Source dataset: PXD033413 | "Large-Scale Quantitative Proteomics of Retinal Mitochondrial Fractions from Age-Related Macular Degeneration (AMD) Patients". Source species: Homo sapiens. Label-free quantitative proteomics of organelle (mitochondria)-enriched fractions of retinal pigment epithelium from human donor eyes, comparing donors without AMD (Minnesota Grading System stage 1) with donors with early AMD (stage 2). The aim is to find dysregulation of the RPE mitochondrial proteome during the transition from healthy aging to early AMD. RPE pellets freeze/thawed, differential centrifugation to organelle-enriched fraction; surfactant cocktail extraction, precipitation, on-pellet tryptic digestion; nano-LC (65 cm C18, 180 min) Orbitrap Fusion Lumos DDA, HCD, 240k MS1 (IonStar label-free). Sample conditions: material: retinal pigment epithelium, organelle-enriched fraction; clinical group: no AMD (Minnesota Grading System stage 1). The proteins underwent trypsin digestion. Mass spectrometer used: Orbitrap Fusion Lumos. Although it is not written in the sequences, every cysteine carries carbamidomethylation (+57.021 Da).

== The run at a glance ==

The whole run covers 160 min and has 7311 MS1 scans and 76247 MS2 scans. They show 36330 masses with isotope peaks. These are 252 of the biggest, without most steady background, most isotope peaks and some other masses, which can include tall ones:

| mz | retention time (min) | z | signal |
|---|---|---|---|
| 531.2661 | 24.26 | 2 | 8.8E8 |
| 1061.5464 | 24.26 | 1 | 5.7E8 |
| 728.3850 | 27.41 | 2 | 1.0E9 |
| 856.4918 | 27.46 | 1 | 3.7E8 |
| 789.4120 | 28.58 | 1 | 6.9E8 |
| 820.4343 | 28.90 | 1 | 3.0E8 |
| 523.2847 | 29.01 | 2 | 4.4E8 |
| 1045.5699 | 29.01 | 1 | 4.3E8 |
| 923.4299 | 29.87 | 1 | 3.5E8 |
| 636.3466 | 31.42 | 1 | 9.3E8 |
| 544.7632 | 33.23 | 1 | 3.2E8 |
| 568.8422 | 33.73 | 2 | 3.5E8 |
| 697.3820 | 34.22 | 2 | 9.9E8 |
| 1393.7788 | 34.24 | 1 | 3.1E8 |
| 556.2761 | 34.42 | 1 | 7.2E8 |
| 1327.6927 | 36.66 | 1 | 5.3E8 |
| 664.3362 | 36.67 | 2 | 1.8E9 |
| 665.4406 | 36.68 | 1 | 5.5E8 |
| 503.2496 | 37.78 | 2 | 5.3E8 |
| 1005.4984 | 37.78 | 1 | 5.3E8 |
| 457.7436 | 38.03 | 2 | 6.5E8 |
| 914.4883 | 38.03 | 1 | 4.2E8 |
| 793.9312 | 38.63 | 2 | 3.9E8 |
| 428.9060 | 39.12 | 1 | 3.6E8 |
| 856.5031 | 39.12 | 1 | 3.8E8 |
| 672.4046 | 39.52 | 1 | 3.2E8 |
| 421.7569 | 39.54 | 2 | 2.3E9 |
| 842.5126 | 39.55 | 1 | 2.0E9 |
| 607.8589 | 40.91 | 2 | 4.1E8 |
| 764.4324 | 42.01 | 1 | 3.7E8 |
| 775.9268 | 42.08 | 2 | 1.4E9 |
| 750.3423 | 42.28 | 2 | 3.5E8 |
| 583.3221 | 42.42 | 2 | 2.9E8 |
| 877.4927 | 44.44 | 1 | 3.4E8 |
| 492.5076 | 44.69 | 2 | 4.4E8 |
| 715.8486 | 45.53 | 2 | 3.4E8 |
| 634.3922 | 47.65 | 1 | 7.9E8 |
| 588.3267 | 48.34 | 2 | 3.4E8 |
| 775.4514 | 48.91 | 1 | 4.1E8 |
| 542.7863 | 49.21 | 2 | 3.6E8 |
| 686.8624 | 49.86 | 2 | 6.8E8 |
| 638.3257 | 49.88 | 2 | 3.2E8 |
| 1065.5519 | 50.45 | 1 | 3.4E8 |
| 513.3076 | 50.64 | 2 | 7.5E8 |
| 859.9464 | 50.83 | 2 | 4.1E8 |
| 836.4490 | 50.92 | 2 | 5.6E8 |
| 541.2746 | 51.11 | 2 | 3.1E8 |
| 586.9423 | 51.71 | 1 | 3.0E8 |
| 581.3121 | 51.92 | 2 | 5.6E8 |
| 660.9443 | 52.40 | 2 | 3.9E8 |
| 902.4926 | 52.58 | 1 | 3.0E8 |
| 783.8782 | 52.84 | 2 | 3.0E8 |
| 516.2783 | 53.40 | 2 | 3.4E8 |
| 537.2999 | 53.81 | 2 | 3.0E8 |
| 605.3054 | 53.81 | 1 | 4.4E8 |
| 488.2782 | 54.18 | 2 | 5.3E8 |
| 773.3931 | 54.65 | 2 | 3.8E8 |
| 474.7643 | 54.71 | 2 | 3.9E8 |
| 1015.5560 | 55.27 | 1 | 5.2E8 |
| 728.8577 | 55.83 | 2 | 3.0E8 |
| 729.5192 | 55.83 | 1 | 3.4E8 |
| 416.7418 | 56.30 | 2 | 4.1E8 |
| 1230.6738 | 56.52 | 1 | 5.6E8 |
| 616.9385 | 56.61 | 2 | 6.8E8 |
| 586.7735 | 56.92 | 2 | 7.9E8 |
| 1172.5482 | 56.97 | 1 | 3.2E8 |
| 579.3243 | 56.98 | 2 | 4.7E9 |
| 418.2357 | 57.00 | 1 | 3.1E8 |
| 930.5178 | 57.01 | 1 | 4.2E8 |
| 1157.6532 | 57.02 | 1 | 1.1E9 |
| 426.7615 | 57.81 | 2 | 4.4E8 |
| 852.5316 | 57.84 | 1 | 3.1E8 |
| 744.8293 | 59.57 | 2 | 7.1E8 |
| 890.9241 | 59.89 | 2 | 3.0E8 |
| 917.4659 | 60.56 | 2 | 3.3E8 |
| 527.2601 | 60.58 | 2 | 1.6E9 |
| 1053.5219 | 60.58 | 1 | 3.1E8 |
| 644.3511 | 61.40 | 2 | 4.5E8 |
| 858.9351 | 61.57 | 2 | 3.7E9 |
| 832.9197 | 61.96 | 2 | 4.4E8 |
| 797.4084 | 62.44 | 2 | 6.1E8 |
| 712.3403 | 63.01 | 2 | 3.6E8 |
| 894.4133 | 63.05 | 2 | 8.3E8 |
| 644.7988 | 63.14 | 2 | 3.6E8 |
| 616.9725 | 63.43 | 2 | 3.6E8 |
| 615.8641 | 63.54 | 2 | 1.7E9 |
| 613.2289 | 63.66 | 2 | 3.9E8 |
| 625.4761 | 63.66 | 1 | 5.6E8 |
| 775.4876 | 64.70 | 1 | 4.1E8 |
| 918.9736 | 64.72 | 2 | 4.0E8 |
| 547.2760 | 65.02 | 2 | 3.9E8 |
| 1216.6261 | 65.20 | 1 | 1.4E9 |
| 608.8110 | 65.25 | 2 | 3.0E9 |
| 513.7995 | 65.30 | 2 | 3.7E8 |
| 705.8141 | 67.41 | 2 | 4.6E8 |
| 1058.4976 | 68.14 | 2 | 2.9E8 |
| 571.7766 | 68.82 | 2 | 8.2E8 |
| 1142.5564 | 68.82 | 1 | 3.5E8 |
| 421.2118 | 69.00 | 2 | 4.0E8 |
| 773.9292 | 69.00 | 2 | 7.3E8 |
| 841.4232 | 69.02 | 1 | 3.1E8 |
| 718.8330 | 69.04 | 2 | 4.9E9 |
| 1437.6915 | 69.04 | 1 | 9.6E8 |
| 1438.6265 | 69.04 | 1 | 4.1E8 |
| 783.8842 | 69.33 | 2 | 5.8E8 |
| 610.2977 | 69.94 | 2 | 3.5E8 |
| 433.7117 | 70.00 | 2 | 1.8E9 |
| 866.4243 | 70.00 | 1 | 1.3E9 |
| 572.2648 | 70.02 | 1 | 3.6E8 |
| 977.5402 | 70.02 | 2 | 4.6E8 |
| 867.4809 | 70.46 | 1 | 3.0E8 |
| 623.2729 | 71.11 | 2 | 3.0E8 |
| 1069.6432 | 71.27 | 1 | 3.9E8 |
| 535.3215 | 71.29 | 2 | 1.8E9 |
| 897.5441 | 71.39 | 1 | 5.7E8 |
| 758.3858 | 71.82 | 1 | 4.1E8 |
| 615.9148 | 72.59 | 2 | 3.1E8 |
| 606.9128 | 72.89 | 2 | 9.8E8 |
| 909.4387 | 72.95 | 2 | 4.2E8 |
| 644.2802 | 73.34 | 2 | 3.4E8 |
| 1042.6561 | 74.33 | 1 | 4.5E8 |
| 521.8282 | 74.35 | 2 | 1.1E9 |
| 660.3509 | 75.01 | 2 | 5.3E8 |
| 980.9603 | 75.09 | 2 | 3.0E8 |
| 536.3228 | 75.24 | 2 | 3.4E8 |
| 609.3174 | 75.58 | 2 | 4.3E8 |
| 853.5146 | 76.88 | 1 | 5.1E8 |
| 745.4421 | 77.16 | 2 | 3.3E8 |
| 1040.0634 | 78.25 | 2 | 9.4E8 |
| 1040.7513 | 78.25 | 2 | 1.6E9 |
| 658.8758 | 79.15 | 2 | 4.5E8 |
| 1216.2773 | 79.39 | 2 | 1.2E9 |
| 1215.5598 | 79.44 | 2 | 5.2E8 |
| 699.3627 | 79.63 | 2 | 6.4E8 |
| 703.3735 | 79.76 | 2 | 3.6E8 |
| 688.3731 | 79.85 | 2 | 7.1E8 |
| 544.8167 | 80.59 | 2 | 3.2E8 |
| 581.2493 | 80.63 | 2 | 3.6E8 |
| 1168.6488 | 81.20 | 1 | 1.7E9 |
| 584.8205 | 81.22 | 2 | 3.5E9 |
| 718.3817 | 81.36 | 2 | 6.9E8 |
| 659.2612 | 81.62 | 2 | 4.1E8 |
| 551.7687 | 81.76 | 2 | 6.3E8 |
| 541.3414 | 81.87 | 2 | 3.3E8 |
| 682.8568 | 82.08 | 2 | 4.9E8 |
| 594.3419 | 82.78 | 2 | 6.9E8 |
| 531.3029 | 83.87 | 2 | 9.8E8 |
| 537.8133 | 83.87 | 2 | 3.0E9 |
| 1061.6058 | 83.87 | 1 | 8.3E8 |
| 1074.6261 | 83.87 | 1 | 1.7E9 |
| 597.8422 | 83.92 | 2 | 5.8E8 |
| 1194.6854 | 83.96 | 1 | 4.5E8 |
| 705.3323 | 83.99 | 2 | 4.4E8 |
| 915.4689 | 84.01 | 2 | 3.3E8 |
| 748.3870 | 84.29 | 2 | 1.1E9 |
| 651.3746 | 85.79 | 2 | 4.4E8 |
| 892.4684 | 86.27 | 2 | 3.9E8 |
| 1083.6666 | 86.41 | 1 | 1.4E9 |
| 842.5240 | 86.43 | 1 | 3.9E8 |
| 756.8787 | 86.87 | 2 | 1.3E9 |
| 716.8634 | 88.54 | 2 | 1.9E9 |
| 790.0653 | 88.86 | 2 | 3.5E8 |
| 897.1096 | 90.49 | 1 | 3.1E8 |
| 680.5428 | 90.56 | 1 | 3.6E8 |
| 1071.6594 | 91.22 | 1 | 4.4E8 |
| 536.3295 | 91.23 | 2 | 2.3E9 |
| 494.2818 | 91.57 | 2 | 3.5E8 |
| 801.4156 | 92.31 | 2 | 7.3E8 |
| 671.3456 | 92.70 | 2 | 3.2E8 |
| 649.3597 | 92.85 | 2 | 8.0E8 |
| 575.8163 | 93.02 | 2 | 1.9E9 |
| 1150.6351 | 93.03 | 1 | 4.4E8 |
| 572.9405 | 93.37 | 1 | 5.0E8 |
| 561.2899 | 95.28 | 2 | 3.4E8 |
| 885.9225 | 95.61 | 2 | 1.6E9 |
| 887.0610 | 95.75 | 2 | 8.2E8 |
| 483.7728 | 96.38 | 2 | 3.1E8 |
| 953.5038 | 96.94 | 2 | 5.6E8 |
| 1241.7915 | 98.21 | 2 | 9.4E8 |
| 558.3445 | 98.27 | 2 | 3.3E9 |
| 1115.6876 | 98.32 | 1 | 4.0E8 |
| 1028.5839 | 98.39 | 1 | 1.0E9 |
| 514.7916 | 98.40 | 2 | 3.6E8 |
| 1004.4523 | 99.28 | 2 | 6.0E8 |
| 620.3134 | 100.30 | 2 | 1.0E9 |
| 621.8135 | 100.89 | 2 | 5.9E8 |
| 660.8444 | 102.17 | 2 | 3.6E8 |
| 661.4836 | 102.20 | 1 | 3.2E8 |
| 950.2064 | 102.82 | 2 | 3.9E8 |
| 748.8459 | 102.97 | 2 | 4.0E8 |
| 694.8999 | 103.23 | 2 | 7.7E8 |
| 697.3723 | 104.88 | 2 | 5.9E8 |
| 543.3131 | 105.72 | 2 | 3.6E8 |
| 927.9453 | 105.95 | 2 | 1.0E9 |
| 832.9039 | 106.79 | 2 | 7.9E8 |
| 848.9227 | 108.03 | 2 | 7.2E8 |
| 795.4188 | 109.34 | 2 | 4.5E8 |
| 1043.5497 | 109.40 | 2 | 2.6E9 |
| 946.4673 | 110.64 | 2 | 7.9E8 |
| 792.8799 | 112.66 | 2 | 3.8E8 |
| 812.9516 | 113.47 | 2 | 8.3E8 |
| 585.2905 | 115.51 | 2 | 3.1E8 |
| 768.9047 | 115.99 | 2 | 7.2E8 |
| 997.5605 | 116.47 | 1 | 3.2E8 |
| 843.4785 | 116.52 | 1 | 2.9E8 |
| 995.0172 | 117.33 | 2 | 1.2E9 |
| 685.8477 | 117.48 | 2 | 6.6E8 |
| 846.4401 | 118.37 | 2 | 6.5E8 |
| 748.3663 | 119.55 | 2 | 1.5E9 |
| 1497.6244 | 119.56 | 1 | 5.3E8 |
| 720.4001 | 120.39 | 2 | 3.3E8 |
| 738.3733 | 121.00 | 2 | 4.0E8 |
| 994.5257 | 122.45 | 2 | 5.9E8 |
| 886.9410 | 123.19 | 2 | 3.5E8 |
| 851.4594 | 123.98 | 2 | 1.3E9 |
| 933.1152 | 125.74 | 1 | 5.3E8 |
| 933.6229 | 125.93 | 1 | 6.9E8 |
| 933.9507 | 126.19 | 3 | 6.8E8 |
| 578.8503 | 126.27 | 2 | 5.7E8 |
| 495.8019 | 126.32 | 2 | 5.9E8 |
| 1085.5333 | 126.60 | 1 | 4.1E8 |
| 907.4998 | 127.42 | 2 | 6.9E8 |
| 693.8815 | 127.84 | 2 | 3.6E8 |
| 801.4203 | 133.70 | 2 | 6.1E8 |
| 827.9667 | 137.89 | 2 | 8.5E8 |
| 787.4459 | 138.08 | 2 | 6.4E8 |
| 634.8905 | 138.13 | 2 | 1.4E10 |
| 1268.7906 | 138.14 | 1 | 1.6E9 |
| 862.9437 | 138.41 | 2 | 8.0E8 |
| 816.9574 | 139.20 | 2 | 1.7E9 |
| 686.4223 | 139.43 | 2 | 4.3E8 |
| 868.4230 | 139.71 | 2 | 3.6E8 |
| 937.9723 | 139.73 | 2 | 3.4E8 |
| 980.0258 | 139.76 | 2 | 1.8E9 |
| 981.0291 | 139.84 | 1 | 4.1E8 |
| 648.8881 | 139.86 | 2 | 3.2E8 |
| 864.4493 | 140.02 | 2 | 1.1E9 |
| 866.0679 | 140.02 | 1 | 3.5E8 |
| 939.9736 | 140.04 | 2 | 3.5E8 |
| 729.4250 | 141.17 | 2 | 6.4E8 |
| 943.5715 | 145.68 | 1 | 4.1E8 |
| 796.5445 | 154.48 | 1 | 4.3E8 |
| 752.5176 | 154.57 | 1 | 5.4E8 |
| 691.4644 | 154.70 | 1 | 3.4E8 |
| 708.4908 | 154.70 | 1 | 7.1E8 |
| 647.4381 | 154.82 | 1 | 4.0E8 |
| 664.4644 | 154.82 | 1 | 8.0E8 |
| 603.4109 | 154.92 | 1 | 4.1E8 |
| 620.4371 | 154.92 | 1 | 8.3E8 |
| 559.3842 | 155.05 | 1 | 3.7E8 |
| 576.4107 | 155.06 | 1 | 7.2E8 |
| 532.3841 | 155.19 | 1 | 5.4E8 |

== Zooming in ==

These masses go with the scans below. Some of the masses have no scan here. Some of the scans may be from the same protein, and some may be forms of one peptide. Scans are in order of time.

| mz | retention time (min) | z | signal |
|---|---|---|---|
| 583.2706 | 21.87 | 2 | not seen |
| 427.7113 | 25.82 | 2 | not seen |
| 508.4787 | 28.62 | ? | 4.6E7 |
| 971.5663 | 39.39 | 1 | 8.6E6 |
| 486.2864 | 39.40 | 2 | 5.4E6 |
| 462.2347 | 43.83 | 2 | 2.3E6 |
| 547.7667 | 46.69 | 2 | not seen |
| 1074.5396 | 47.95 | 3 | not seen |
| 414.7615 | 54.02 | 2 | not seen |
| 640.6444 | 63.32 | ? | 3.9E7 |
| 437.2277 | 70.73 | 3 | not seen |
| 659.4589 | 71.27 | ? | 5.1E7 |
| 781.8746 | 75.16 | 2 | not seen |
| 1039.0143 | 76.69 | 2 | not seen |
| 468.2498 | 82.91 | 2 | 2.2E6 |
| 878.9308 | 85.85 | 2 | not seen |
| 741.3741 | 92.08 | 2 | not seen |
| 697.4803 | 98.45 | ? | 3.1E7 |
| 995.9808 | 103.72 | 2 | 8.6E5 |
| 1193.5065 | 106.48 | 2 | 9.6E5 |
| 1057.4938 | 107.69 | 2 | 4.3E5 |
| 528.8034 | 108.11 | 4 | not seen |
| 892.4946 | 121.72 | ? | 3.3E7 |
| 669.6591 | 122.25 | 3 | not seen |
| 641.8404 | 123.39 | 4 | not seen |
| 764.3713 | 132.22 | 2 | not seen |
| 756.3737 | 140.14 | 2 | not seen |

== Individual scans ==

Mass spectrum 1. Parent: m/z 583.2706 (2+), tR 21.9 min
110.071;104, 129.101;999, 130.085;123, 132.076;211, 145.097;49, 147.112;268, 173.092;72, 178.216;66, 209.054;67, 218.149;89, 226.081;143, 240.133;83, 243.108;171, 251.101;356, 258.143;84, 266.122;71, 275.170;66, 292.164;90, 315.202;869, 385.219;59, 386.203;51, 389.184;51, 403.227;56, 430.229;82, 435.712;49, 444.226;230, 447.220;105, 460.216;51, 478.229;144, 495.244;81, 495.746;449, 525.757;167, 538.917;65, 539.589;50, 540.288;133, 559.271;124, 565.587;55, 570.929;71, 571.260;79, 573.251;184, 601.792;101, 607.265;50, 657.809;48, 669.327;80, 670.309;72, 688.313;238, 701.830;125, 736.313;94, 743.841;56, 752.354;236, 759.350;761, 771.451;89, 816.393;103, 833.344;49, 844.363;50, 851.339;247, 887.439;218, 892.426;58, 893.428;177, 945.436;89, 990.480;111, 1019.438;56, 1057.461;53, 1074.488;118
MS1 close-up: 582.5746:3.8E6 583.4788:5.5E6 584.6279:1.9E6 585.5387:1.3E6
Interpreted peaks:
- y1, 147.112
- y2, 218.149
- y3, 315.202
- y4, 430.229
- y5, 559.271
- y6, 688.313
- y7, 759.350
- y8, 887.439
- y8(2+), 444.226
- y9(2+), 525.757
- b4, 478.229
- b5, 607.265
- b6, 736.313
- b7, 851.339
- b9, 1019.438
- y1-H2O, 129.101
- y1-NH3, 130.085
- y6-H2O, 670.309
- y8-NH3(2+), 435.712
- b3-H2O, 389.184
- b4-H2O, 460.216
- a2, 251.101
- YK internal, 292.164
Call: DYKAEEDPAK, probability 99%

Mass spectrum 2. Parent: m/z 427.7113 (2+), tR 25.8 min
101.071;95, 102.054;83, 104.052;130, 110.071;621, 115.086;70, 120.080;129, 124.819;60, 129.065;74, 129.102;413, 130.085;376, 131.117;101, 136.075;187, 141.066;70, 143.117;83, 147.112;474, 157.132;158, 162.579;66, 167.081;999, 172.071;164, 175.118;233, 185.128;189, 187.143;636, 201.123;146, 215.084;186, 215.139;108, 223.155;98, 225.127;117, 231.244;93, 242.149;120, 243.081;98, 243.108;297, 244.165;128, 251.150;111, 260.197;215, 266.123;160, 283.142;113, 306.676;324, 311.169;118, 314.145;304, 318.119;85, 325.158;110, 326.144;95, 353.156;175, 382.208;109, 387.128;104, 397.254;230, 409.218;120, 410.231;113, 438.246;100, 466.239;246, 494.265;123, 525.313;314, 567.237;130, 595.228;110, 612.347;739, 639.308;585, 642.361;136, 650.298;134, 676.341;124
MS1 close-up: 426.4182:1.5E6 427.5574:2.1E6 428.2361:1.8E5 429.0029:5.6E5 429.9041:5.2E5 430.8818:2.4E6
Interpreted peaks:
- y1, 147.112
- y2, 260.197
- y3, 397.254
- y5, 525.313
- y6, 612.347
- y6(2+), 306.676
- b2, 243.081
- b4, 387.128
- b6, 595.228
- y1-H2O, 129.102
- y1-NH3, 130.085
- a2, 215.084
- a6, 567.237
- GAH internal, 266.123
- SGAH internal, 353.156
- immonium Q, 101.071
- immonium M, 104.052
- immonium H, 110.071
Call: (-17.03)-QMSGAHIK, probability 99%

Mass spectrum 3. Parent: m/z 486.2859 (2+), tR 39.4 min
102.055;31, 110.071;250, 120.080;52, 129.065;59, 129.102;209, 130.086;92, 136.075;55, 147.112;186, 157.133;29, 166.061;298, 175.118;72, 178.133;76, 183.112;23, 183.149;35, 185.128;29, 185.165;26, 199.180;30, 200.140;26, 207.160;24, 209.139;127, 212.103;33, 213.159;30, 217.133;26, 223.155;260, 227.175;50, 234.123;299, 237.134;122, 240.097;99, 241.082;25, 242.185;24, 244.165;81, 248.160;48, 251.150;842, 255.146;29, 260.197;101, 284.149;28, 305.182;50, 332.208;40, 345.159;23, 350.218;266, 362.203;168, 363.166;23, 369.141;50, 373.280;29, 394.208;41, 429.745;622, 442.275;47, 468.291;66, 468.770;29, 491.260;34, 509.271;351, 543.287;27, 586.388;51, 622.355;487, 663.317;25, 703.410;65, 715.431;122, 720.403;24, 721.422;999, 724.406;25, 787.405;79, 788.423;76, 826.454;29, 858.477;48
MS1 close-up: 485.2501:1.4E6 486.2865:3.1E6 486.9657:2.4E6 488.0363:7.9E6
Interpreted peaks:
- y1, 147.112
- y2, 248.160
- y3, 305.182
- y4, 362.203
- y5, 509.271
- y6, 622.355
- y7, 721.422
- y8, 858.477
- y8(2+), 429.745
- b2, 251.150
- b3, 350.218
- b7, 724.406
- y1-H2O, 129.102
- y1-NH3, 130.086
- y5-H2O, 491.260
- y7-H2O, 703.410
- b3-H2O, 332.208
- a2, 223.155
- VI-CO internal, 185.165
- HV-CO internal, 209.139
- VI internal, 213.159
- HV internal, 237.134
- FGGT internal, 363.166
- immonium H, 110.071
- immonium F, 120.080
Call: LHVIFGGTK, probability 99%

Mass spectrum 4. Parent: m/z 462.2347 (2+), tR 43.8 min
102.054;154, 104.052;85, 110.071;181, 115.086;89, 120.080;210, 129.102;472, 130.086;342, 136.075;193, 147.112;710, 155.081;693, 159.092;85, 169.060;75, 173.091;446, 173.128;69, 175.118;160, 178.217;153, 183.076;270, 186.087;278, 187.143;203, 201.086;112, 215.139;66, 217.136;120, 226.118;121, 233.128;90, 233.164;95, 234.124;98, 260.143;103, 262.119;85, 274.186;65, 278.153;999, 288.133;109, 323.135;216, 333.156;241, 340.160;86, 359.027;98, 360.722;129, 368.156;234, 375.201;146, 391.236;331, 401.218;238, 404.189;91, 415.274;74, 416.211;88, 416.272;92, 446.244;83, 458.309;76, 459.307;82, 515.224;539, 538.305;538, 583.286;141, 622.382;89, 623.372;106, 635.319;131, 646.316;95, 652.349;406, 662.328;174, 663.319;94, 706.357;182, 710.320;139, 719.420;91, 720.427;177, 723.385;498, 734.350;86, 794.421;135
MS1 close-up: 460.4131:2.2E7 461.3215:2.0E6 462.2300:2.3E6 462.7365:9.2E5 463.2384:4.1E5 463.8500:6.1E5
Interpreted peaks:
- y1, 147.112
- y2, 278.153
- y3, 391.236
- y4, 538.305
- y5, 652.349
- y6, 723.385
- y7, 794.421
- b2, 201.086
- b6, 646.316
- y1-H2O, 129.102
- y1-NH3, 130.086
- y2-H2O, 260.143
- y5-NH3, 635.319
- y6-NH3, 706.357
- b2-H2O, 183.076
- b4-H2O, 368.156
- b5-H2O, 515.224
- a1, 102.054
- a2, 173.091
- AN internal, 186.087
- NF-CO internal, 234.124
- NF internal, 262.119
- ANF internal, 333.156
- NFI internal, 375.201
- AANF internal, 404.189
- immonium M, 104.052
- immonium F, 120.080
Call: EAANFIMK, probability 99%

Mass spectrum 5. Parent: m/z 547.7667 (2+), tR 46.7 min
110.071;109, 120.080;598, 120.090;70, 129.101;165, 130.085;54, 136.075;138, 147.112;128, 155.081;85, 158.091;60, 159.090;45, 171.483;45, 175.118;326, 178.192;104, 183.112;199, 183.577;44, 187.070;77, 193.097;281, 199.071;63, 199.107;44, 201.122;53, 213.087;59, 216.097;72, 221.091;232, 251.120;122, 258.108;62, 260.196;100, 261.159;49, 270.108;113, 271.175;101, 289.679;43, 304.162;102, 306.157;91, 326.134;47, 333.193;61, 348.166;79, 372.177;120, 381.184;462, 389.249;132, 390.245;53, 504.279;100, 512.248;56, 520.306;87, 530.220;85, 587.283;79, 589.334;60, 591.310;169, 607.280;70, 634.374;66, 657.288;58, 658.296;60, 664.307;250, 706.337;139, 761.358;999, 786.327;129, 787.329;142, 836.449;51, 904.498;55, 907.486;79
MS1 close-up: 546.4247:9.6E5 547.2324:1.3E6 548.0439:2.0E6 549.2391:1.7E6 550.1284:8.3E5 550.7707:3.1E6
Interpreted peaks:
- y1, 175.118
- y2, 306.157
- y5, 607.280
- y6, 664.307
- y7, 761.358
- y7(2+), 381.184
- b2, 221.091
- y1-NH3, 158.091
- y7-H2O(2+), 372.177
- a2, 193.097
- PG internal, 155.081
- immonium Y, 136.075
Call: GYLPGTAEMR, probability 99%

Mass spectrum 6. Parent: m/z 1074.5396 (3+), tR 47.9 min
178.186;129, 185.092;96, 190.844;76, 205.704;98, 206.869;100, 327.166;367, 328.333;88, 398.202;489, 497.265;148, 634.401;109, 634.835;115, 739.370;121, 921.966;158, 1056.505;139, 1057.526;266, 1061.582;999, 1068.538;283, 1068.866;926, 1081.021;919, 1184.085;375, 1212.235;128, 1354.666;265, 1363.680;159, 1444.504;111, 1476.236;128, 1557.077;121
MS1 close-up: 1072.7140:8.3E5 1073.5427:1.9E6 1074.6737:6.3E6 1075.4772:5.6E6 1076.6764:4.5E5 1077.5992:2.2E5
Interpreted peaks:
- y10, 1061.582
- y17(2+), 921.966
- b2, 185.092
- b4, 327.166
- b5, 398.202
- b6, 497.265
- b9, 739.370
- b22(2+), 1081.021
- y22-NH3(2+), 1184.085
- b28-NH3(2+), 1354.666
- p-H2O(3+), 1068.538
- p-NH3(3+), 1068.866
Call: (+42.01)-AAAAAVGNAVPCGARPCGVRPDGQPKPGPQPR, probability 60%

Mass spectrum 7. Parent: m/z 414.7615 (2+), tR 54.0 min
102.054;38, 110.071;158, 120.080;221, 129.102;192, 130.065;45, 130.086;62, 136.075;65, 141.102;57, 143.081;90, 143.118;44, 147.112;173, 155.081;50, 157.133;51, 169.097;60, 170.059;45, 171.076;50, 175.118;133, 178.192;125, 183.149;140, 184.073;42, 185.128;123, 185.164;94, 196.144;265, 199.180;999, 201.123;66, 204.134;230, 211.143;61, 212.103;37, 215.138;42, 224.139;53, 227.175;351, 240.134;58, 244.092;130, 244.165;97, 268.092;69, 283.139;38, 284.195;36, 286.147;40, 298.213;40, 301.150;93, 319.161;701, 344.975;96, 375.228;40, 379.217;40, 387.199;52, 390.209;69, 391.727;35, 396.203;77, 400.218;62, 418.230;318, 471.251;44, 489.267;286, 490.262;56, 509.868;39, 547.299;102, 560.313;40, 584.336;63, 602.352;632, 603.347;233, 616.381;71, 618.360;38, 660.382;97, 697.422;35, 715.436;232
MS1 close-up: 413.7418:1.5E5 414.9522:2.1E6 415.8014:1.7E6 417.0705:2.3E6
Interpreted peaks:
- y1, 147.112
- y4, 418.230
- y5, 489.267
- y6, 602.352
- y7, 715.436
- b2, 227.175
- y1-H2O, 129.102
- y1-NH3, 130.086
- y4-H2O, 400.218
- y6-H2O, 584.336
- y7-H2O, 697.422
- a2, 199.180
- LLA internal, 298.213
Call: LLLAPSSK, probability 85%; or LLLLNDK, probability 10%
The evidence is split between these peptides.

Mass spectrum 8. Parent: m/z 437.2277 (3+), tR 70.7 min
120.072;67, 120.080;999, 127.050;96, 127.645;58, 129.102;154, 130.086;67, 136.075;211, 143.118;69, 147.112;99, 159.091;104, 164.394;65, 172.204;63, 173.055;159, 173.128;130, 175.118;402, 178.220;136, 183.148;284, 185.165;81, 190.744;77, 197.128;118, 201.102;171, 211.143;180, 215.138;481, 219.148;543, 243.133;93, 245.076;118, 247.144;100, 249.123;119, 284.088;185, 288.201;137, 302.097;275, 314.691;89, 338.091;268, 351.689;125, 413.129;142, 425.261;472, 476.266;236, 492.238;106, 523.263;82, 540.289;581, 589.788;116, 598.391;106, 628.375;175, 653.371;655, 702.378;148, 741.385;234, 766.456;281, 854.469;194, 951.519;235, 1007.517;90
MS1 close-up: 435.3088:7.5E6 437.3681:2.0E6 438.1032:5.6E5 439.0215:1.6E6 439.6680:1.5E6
Interpreted peaks:
- y1, 175.118
- y2, 288.201
- y3, 425.261
- y4, 540.289
- y5, 653.371
- y6, 766.456
- b2, 243.133
- y4-NH3, 523.263
- y10-H2O(2+), 589.788
- a2, 215.138
- EGD-H2O internal, 284.088
- EGD internal, 302.097
Call: LEGDELLDHLR, probability 99%

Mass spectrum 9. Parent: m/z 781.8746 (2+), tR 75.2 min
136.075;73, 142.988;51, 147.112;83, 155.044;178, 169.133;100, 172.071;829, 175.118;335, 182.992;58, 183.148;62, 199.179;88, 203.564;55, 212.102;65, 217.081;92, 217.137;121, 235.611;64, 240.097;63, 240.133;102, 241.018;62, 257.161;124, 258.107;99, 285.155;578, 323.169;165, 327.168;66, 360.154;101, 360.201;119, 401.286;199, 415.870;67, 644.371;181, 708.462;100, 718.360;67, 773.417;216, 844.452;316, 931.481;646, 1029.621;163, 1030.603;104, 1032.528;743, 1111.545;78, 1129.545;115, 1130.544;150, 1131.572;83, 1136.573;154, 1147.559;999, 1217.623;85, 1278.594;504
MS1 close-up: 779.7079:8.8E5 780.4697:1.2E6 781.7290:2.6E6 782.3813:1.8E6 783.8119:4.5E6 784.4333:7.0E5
Interpreted peaks:
- y1, 175.118
- y3, 401.286
- y5, 644.371
- y6, 773.417
- y7, 844.452
- y8, 931.481
- y9, 1032.528
- y10, 1147.559
- y11, 1278.594
- b2, 172.071
- b3, 285.155
- y10-H2O, 1129.545
- b2-NH3, 155.044
- a3, 257.161
- DT internal, 217.081
- EQ-H2O internal, 240.097
- EQ internal, 258.107
- y10-H2O isotope, 1130.544
Call: GNLMDTSAEQDLIR, probability 99%

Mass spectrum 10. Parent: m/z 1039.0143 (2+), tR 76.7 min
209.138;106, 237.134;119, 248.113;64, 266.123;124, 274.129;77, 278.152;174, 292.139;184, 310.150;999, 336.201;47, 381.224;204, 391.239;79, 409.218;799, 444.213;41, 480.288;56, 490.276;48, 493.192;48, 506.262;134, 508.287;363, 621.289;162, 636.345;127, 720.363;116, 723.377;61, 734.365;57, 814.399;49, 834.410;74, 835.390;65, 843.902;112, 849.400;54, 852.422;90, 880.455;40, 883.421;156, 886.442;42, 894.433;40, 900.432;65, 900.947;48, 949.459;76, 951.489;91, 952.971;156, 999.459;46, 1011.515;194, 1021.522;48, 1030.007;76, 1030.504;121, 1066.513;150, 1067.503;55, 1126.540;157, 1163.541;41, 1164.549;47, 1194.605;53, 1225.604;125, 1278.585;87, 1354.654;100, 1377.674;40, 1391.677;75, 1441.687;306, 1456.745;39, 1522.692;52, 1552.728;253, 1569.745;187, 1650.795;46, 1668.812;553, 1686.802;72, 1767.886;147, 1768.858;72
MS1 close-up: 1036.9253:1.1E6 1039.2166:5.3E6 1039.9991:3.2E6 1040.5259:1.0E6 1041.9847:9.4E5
Interpreted peaks:
- y2, 278.152
- y3, 391.239
- y4, 506.262
- y5, 621.289
- y6, 720.363
- y7, 883.421
- y8, 1011.515
- y9, 1126.540
- y10, 1225.604
- y11, 1354.654
- y12, 1441.687
- y13, 1569.745
- y14, 1668.812
- y15, 1767.886
- y16(2+), 952.971
- b3, 310.150
- b4, 409.218
- b5, 508.287
- b6, 636.345
- b7, 723.377
- b8, 852.422
- b9, 951.489
- b10, 1066.513
- b11, 1194.605
- b13, 1456.745
- b15, 1686.802
- b15(2+), 843.902
- b16(2+), 900.432
- y13-NH3, 1552.728
- y14-H2O, 1650.795
- b3-H2O, 292.139
- b5-H2O, 490.276
- b8-H2O, 834.410
- b8-NH3, 835.390
- a4, 381.224
- p-H2O(2+), 1030.007
- p-NH3(2+), 1030.504
- HV-CO internal, 209.138
- HV internal, 237.134
- HVV internal, 336.201
- YVDD internal, 493.192
Call: ATHVVQSEVDKYVDDIMK, probability 99%

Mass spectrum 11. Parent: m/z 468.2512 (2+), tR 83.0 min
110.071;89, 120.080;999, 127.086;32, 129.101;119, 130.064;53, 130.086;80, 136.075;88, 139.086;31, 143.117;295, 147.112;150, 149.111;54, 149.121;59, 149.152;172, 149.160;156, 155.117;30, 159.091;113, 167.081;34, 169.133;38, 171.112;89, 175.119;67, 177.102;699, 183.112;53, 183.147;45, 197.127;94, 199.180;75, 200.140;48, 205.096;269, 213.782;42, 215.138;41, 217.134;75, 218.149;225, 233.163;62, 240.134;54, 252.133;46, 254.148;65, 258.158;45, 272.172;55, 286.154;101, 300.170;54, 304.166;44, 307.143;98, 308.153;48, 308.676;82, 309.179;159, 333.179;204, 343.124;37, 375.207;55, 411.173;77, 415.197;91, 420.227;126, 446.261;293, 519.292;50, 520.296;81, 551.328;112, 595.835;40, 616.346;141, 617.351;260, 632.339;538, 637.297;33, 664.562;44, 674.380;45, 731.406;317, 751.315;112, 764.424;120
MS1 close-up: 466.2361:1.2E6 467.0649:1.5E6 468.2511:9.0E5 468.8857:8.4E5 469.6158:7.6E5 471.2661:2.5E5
Interpreted peaks:
- y1, 147.112
- y2, 218.149
- y3, 333.179
- y4, 446.261
- y5, 632.339
- y6, 731.406
- b2, 205.096
- b3, 304.166
- y1-H2O, 129.101
- y1-NH3, 130.086
- y2-H2O, 200.140
- b3-H2O, 286.154
- a2, 177.102
- WL-CO internal, 272.172
- WL internal, 300.170
- WLD internal, 415.197
- immonium F, 120.080
- immonium W, 159.091
Call: GFVWLDAK, probability 99%

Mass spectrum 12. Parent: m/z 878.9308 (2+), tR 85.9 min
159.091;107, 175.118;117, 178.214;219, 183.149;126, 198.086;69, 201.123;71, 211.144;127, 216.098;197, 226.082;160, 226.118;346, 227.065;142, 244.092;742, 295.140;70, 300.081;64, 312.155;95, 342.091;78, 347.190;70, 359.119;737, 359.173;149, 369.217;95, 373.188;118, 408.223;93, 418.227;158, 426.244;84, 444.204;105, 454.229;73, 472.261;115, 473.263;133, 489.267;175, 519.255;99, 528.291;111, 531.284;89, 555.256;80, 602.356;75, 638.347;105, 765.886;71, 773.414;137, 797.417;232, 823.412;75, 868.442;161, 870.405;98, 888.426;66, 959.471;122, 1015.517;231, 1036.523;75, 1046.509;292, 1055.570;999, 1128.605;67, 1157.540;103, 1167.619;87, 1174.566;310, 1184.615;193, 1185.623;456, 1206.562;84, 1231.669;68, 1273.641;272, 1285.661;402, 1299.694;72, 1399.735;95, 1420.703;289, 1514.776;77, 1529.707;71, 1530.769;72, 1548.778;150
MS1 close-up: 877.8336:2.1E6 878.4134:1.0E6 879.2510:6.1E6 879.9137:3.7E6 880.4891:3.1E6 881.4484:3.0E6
Interpreted peaks:
- y3, 347.190
- y4, 418.227
- y5, 489.267
- y6, 602.356
- y10, 1055.570
- y10(2+), 528.291
- y11, 1184.615
- y12, 1285.661
- b2, 244.092
- b3, 359.119
- b2-H2O, 226.082
- b2-NH3, 227.065
- b3-NH3, 342.091
- a2, 216.098
- PQ internal, 226.118
- PQS(+27.99)I internal, 454.229
- PQS(+27.99)ILA internal, 638.347
Call: NEDITEPQS(+27.99)ILAAAEK, probability 85%

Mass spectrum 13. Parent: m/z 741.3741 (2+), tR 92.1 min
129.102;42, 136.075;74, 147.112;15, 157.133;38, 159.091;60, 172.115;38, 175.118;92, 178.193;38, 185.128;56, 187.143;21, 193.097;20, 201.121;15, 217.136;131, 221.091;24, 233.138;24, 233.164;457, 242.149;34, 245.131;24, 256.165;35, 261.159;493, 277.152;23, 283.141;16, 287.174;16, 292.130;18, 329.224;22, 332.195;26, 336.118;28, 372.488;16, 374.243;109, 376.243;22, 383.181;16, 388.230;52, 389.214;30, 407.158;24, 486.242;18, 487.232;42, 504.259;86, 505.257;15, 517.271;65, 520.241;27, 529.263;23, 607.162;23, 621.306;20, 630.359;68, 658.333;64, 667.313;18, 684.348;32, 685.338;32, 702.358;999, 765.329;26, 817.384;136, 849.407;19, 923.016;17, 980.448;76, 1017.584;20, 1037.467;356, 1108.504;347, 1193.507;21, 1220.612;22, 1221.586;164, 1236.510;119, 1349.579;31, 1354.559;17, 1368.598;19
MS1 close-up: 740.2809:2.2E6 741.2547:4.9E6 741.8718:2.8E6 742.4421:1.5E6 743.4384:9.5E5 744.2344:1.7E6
Interpreted peaks:
- y1, 175.118
- y4, 504.259
- y6, 702.358
- y7, 817.384
- y8, 980.448
- y9, 1037.467
- y10, 1108.504
- y11, 1221.586
- b2, 261.159
- b3, 374.243
- y4-NH3, 487.232
- y6-H2O, 684.348
- y6-NH3, 685.338
- a2, 233.164
- LA-CO internal, 157.133
- LA internal, 185.128
- GY-CO internal, 193.097
- GY internal, 221.091
- LAG internal, 242.149
- AGY internal, 292.130
- FLA internal, 332.195
- GYD internal, 336.118
- FLAG internal, 389.214
- AGYD internal, 407.158
- immonium Y, 136.075
Call: LFLAGYDPTPTMR, probability 99%

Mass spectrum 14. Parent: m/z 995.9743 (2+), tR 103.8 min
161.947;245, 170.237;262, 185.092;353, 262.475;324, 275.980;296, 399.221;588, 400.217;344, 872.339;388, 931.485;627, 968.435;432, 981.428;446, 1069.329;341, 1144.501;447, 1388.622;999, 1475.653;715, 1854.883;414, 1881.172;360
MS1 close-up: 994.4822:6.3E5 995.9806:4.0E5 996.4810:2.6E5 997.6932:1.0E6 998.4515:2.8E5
Interpreted peaks:
- y8, 981.428
- y9, 1144.501
- y11, 1388.622
- y12, 1475.653
- b2-H2O, 185.092
- b4-H2O, 399.221
Call: TTITVSPFYGEYDICPK, probability 90%

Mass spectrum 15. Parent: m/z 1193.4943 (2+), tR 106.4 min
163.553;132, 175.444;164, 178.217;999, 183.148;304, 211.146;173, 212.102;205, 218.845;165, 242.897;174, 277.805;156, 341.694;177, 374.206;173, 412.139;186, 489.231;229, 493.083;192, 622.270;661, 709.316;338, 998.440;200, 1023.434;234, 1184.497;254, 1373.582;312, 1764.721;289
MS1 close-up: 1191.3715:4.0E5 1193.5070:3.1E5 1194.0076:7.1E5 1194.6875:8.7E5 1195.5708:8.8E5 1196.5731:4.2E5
Interpreted peaks:
- y3, 412.139
- y5, 622.270
- y10, 1184.497
- b6, 709.316
- b12, 1373.582
- b15, 1764.721
- b9-H2O, 998.440
- PLY internal, 374.206
Call: LLDDHDYGSWGNYNNPLYDD, probability 90%

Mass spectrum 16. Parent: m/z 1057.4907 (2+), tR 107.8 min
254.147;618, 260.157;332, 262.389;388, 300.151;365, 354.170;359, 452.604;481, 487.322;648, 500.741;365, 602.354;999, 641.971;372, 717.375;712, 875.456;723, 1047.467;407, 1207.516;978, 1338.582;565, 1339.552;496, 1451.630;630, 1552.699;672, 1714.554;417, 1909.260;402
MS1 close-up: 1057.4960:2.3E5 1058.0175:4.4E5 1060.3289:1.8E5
Interpreted peaks:
- y5, 487.322
- y6, 602.354
- y7, 717.375
- y9, 875.456
- y12, 1207.516
- y13, 1338.582
- y14, 1451.630
- y15, 1552.699
- b3, 300.151
Call: ELGYVTLMCGDGTN(+0.98)DVGALK, probability 90%

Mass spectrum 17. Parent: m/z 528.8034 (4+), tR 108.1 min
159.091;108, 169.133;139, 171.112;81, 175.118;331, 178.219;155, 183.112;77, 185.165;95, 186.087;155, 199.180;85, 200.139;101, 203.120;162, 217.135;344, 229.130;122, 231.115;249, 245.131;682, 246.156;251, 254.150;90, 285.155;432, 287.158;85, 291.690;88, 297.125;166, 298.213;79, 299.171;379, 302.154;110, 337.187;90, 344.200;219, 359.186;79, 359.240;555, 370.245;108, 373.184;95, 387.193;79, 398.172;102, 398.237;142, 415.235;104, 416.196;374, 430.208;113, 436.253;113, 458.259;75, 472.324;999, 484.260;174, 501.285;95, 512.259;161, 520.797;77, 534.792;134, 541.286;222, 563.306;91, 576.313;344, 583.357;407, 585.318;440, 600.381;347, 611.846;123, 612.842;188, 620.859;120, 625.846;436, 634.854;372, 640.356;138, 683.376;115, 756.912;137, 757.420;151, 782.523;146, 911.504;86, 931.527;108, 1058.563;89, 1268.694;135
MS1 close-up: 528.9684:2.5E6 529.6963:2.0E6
Interpreted peaks:
- y1, 175.118
- y2, 246.156
- y3, 359.240
- y4, 472.324
- y5, 600.381
- b8, 931.527
- b9(2+), 534.792
- b10(2+), 585.318
- b11, 1268.694
- b11(2+), 634.854
- b12(2+), 683.376
- b13(2+), 756.912
- y2-NH3, 229.130
- y5-NH3, 583.357
- b10-H2O(2+), 576.313
- b11-H2O(2+), 625.846
- LLA internal, 298.213
- PFQ internal, 373.184
- b13(2+) isotope, 757.420
Call: KTLQALEFHTVPFQLLAR, probability 99%

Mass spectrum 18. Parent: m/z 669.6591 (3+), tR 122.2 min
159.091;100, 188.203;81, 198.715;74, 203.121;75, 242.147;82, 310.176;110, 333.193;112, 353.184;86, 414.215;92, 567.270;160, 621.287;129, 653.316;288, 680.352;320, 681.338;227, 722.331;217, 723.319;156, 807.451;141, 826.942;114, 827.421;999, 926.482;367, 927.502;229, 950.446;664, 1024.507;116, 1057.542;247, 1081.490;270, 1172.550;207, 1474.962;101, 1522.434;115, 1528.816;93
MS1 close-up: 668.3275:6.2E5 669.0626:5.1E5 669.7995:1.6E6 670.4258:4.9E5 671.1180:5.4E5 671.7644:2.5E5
Interpreted peaks:
- y2, 333.193
- y4, 567.270
- y5, 680.352
- y6, 827.421
- y6(2+), 414.215
- y7, 926.482
- y8, 1057.542
- y9, 1172.550
- b5, 621.287
- b6, 722.331
- b8, 950.446
- b9, 1081.490
- immonium W, 159.091
Call: KYDVDTLDMVFLD(-18.01)HWK, probability 85%

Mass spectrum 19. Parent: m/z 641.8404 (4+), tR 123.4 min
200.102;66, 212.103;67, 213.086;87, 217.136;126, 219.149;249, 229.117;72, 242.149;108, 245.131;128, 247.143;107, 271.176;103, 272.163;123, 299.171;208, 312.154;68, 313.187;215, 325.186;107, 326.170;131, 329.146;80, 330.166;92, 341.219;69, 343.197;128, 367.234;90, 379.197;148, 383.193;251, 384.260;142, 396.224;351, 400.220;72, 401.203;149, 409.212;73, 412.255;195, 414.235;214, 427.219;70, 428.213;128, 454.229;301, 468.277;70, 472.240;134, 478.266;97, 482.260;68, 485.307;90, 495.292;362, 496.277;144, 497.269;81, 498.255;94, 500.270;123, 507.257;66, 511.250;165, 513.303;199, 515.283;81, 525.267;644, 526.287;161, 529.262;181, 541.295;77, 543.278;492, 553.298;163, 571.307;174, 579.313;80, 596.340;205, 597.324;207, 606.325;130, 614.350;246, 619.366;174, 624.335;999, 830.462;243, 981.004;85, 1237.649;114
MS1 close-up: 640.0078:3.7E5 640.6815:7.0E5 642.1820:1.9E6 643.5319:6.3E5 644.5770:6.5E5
Interpreted peaks:
- y5, 619.366
- y7, 830.462
- y8(2+), 497.269
- y10, 1237.649
- y17(2+), 981.004
- b2, 247.143
- a2, 219.149
Call: FVMLLPSSTHTIPFYPNPLHPR, probability 75%

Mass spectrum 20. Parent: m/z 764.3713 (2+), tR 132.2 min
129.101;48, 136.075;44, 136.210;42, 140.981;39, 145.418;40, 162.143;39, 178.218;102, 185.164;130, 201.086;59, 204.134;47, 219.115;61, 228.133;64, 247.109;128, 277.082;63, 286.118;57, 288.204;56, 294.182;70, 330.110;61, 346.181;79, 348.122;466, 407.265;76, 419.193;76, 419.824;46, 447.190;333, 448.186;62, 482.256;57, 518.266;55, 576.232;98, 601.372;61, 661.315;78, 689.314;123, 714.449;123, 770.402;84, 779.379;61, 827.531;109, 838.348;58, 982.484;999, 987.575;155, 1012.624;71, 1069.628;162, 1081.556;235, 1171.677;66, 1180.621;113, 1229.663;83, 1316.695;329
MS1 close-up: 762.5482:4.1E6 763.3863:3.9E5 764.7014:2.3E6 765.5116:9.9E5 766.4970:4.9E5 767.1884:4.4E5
Interpreted peaks:
- y2, 294.182
- y3, 407.265
- y6, 770.402
- y8, 982.484
- y9, 1081.556
- y10, 1180.621
- b2, 201.086
- b3, 348.122
- b4, 447.190
- y1-H2O, 129.101
- b3-H2O, 330.110
- b5-CH4SO, 482.256
- a4, 419.193
- M(+15.99)V-CO internal, 219.115
- M(+15.99)V internal, 247.109
- M(+15.99)VV internal, 346.181
- PDFSE internal, 576.232
- PDFSEL internal, 689.314
Call: AEM(+15.99)VVPDFSELFK, probability 99%
Another precursor seems to contribute: IVSCGNAIIAELLR/2 at m/z 764.93, with y2 288.204, y6 714.449, y7 827.531, y10 1069.628, y11 1229.663, y12 1316.695

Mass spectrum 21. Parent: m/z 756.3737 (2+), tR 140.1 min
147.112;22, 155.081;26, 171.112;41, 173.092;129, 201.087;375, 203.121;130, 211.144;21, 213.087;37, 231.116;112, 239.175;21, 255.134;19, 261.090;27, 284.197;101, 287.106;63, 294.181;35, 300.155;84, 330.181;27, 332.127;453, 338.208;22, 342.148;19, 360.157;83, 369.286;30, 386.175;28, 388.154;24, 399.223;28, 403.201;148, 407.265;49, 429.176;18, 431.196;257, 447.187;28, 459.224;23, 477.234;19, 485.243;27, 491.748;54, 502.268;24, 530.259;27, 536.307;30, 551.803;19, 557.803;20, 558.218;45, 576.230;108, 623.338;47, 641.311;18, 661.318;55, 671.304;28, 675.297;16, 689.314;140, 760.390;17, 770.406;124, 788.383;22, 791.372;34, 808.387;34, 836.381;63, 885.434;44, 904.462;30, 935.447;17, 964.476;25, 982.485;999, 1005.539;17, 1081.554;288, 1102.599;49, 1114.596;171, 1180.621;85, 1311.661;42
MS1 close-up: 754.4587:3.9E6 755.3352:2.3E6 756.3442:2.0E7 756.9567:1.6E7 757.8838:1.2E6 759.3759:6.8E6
Compared with scan 20, this peptide measures about 16.00 Da lighter. Recurring here: scan 20's b2, y2, y3, y6, y8, y9 and y10. Shifted by that mass: that scan's b3 to 332.127, b4 to 431.196.
Interpreted peaks:
- y1, 147.112
- y2, 294.181
- y3, 407.265
- y4, 536.307
- y5, 623.338
- y6, 770.406
- y7, 885.434
- y8, 982.485
- y8(2+), 491.748
- y9, 1081.554
- y10, 1180.621
- y11, 1311.661
- b2, 201.087
- b3, 332.127
- b4, 431.196
- b5, 530.259
- y8-H2O, 964.476
- a2, 173.092
- a4, 403.201
- a5, 502.268
- MV-CO internal, 203.121
- PD internal, 213.087
- MV internal, 231.116
- EM internal, 261.090
- EMV-H2O internal, 342.148
- EMV internal, 360.157
- PDFS internal, 447.187
- EMVV internal, 459.224
- FSEL internal, 477.234
- PDFSE internal, 576.230
- PDFSEL internal, 689.314
Call: AEMVVPDFSELFK, probability 99%

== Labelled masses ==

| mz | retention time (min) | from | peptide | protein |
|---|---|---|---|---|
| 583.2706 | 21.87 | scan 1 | DYKAEEDPAK | PITPNA |
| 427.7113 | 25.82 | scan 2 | (-17.03)-QMSGAHIK | PCBP4 |
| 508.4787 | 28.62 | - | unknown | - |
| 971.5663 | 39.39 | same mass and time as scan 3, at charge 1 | LHVIFGGTK | ATP13A1 |
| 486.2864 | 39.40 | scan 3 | LHVIFGGTK | ATP13A1 |
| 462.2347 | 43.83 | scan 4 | EAANFIMK | PI4KA (or a close relative) |
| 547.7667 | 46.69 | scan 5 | GYLPGTAEMR | BBS2 |
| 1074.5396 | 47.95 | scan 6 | (+42.01)-AAAAAVGNAVPCGARPCGVRPDGQPKPGPQPR (uncertain) | ATP13A1, if the peptide is right |
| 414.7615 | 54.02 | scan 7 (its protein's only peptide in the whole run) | LLLAPSSK | MOV10 (rests on one peptide) |
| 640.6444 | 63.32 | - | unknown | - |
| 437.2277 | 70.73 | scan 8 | LEGDELLDHLR | PNPLA3 |
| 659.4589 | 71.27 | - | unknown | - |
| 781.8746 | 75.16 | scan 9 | GNLMDTSAEQDLIR | BBS2 |
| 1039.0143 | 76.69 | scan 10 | ATHVVQSEVDKYVDDIMK | ELMOD2 |
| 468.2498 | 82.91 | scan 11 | GFVWLDAK | SLC9A8 |
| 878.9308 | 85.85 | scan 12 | NEDITEPQS(+27.99)ILAAAEK | GSTK1 |
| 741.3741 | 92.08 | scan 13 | LFLAGYDPTPTMR | VPS26A |
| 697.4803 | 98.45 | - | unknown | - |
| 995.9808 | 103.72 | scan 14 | TTITVSPFYGEYDICPK | PNPLA3 |
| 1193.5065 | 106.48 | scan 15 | LLDDHDYGSWGNYNNPLYDD | PARM1 |
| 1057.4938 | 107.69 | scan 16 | ELGYVTLMCGDGTN(+0.98)DVGALK | ATP13A1 |
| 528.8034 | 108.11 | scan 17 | KTLQALEFHTVPFQLLAR | LGALS3BP |
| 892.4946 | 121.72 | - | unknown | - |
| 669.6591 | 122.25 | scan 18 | KYDVDTLDMVFLD(-18.01)HWK | COMT |
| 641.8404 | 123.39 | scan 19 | FVMLLPSSTHTIPFYPNPLHPR (uncertain) | FBXO7, if the peptide is right |
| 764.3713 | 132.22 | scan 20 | AEM(+15.99)VVPDFSELFK | ATP13A1 |
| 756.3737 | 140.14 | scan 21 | AEMVVPDFSELFK | ATP13A1 |

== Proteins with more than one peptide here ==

- Scans 3, 16, 20 and 21: 3 peptides of Endoplasmic reticulum transmembrane helix translocase (ATP13A1, Q9HD20). These scans cover residues 227-239, 381-389 and 854-873 of its 1204 residues. Scan 6 may belong here too.
- Scans 5 and 9: 2 peptides of BBSome complex member BBS2 (BBS2, Q9BXC9). These scans cover residues 316-339 of its 721 residues.
- Scans 8 and 14: 2 peptides of 1-acylglycerol-3-phosphate O-acyltransferase PNPLA3 (PNPLA3, Q9NST1). These scans cover residues 180-196 and 296-306 of its 481 residues.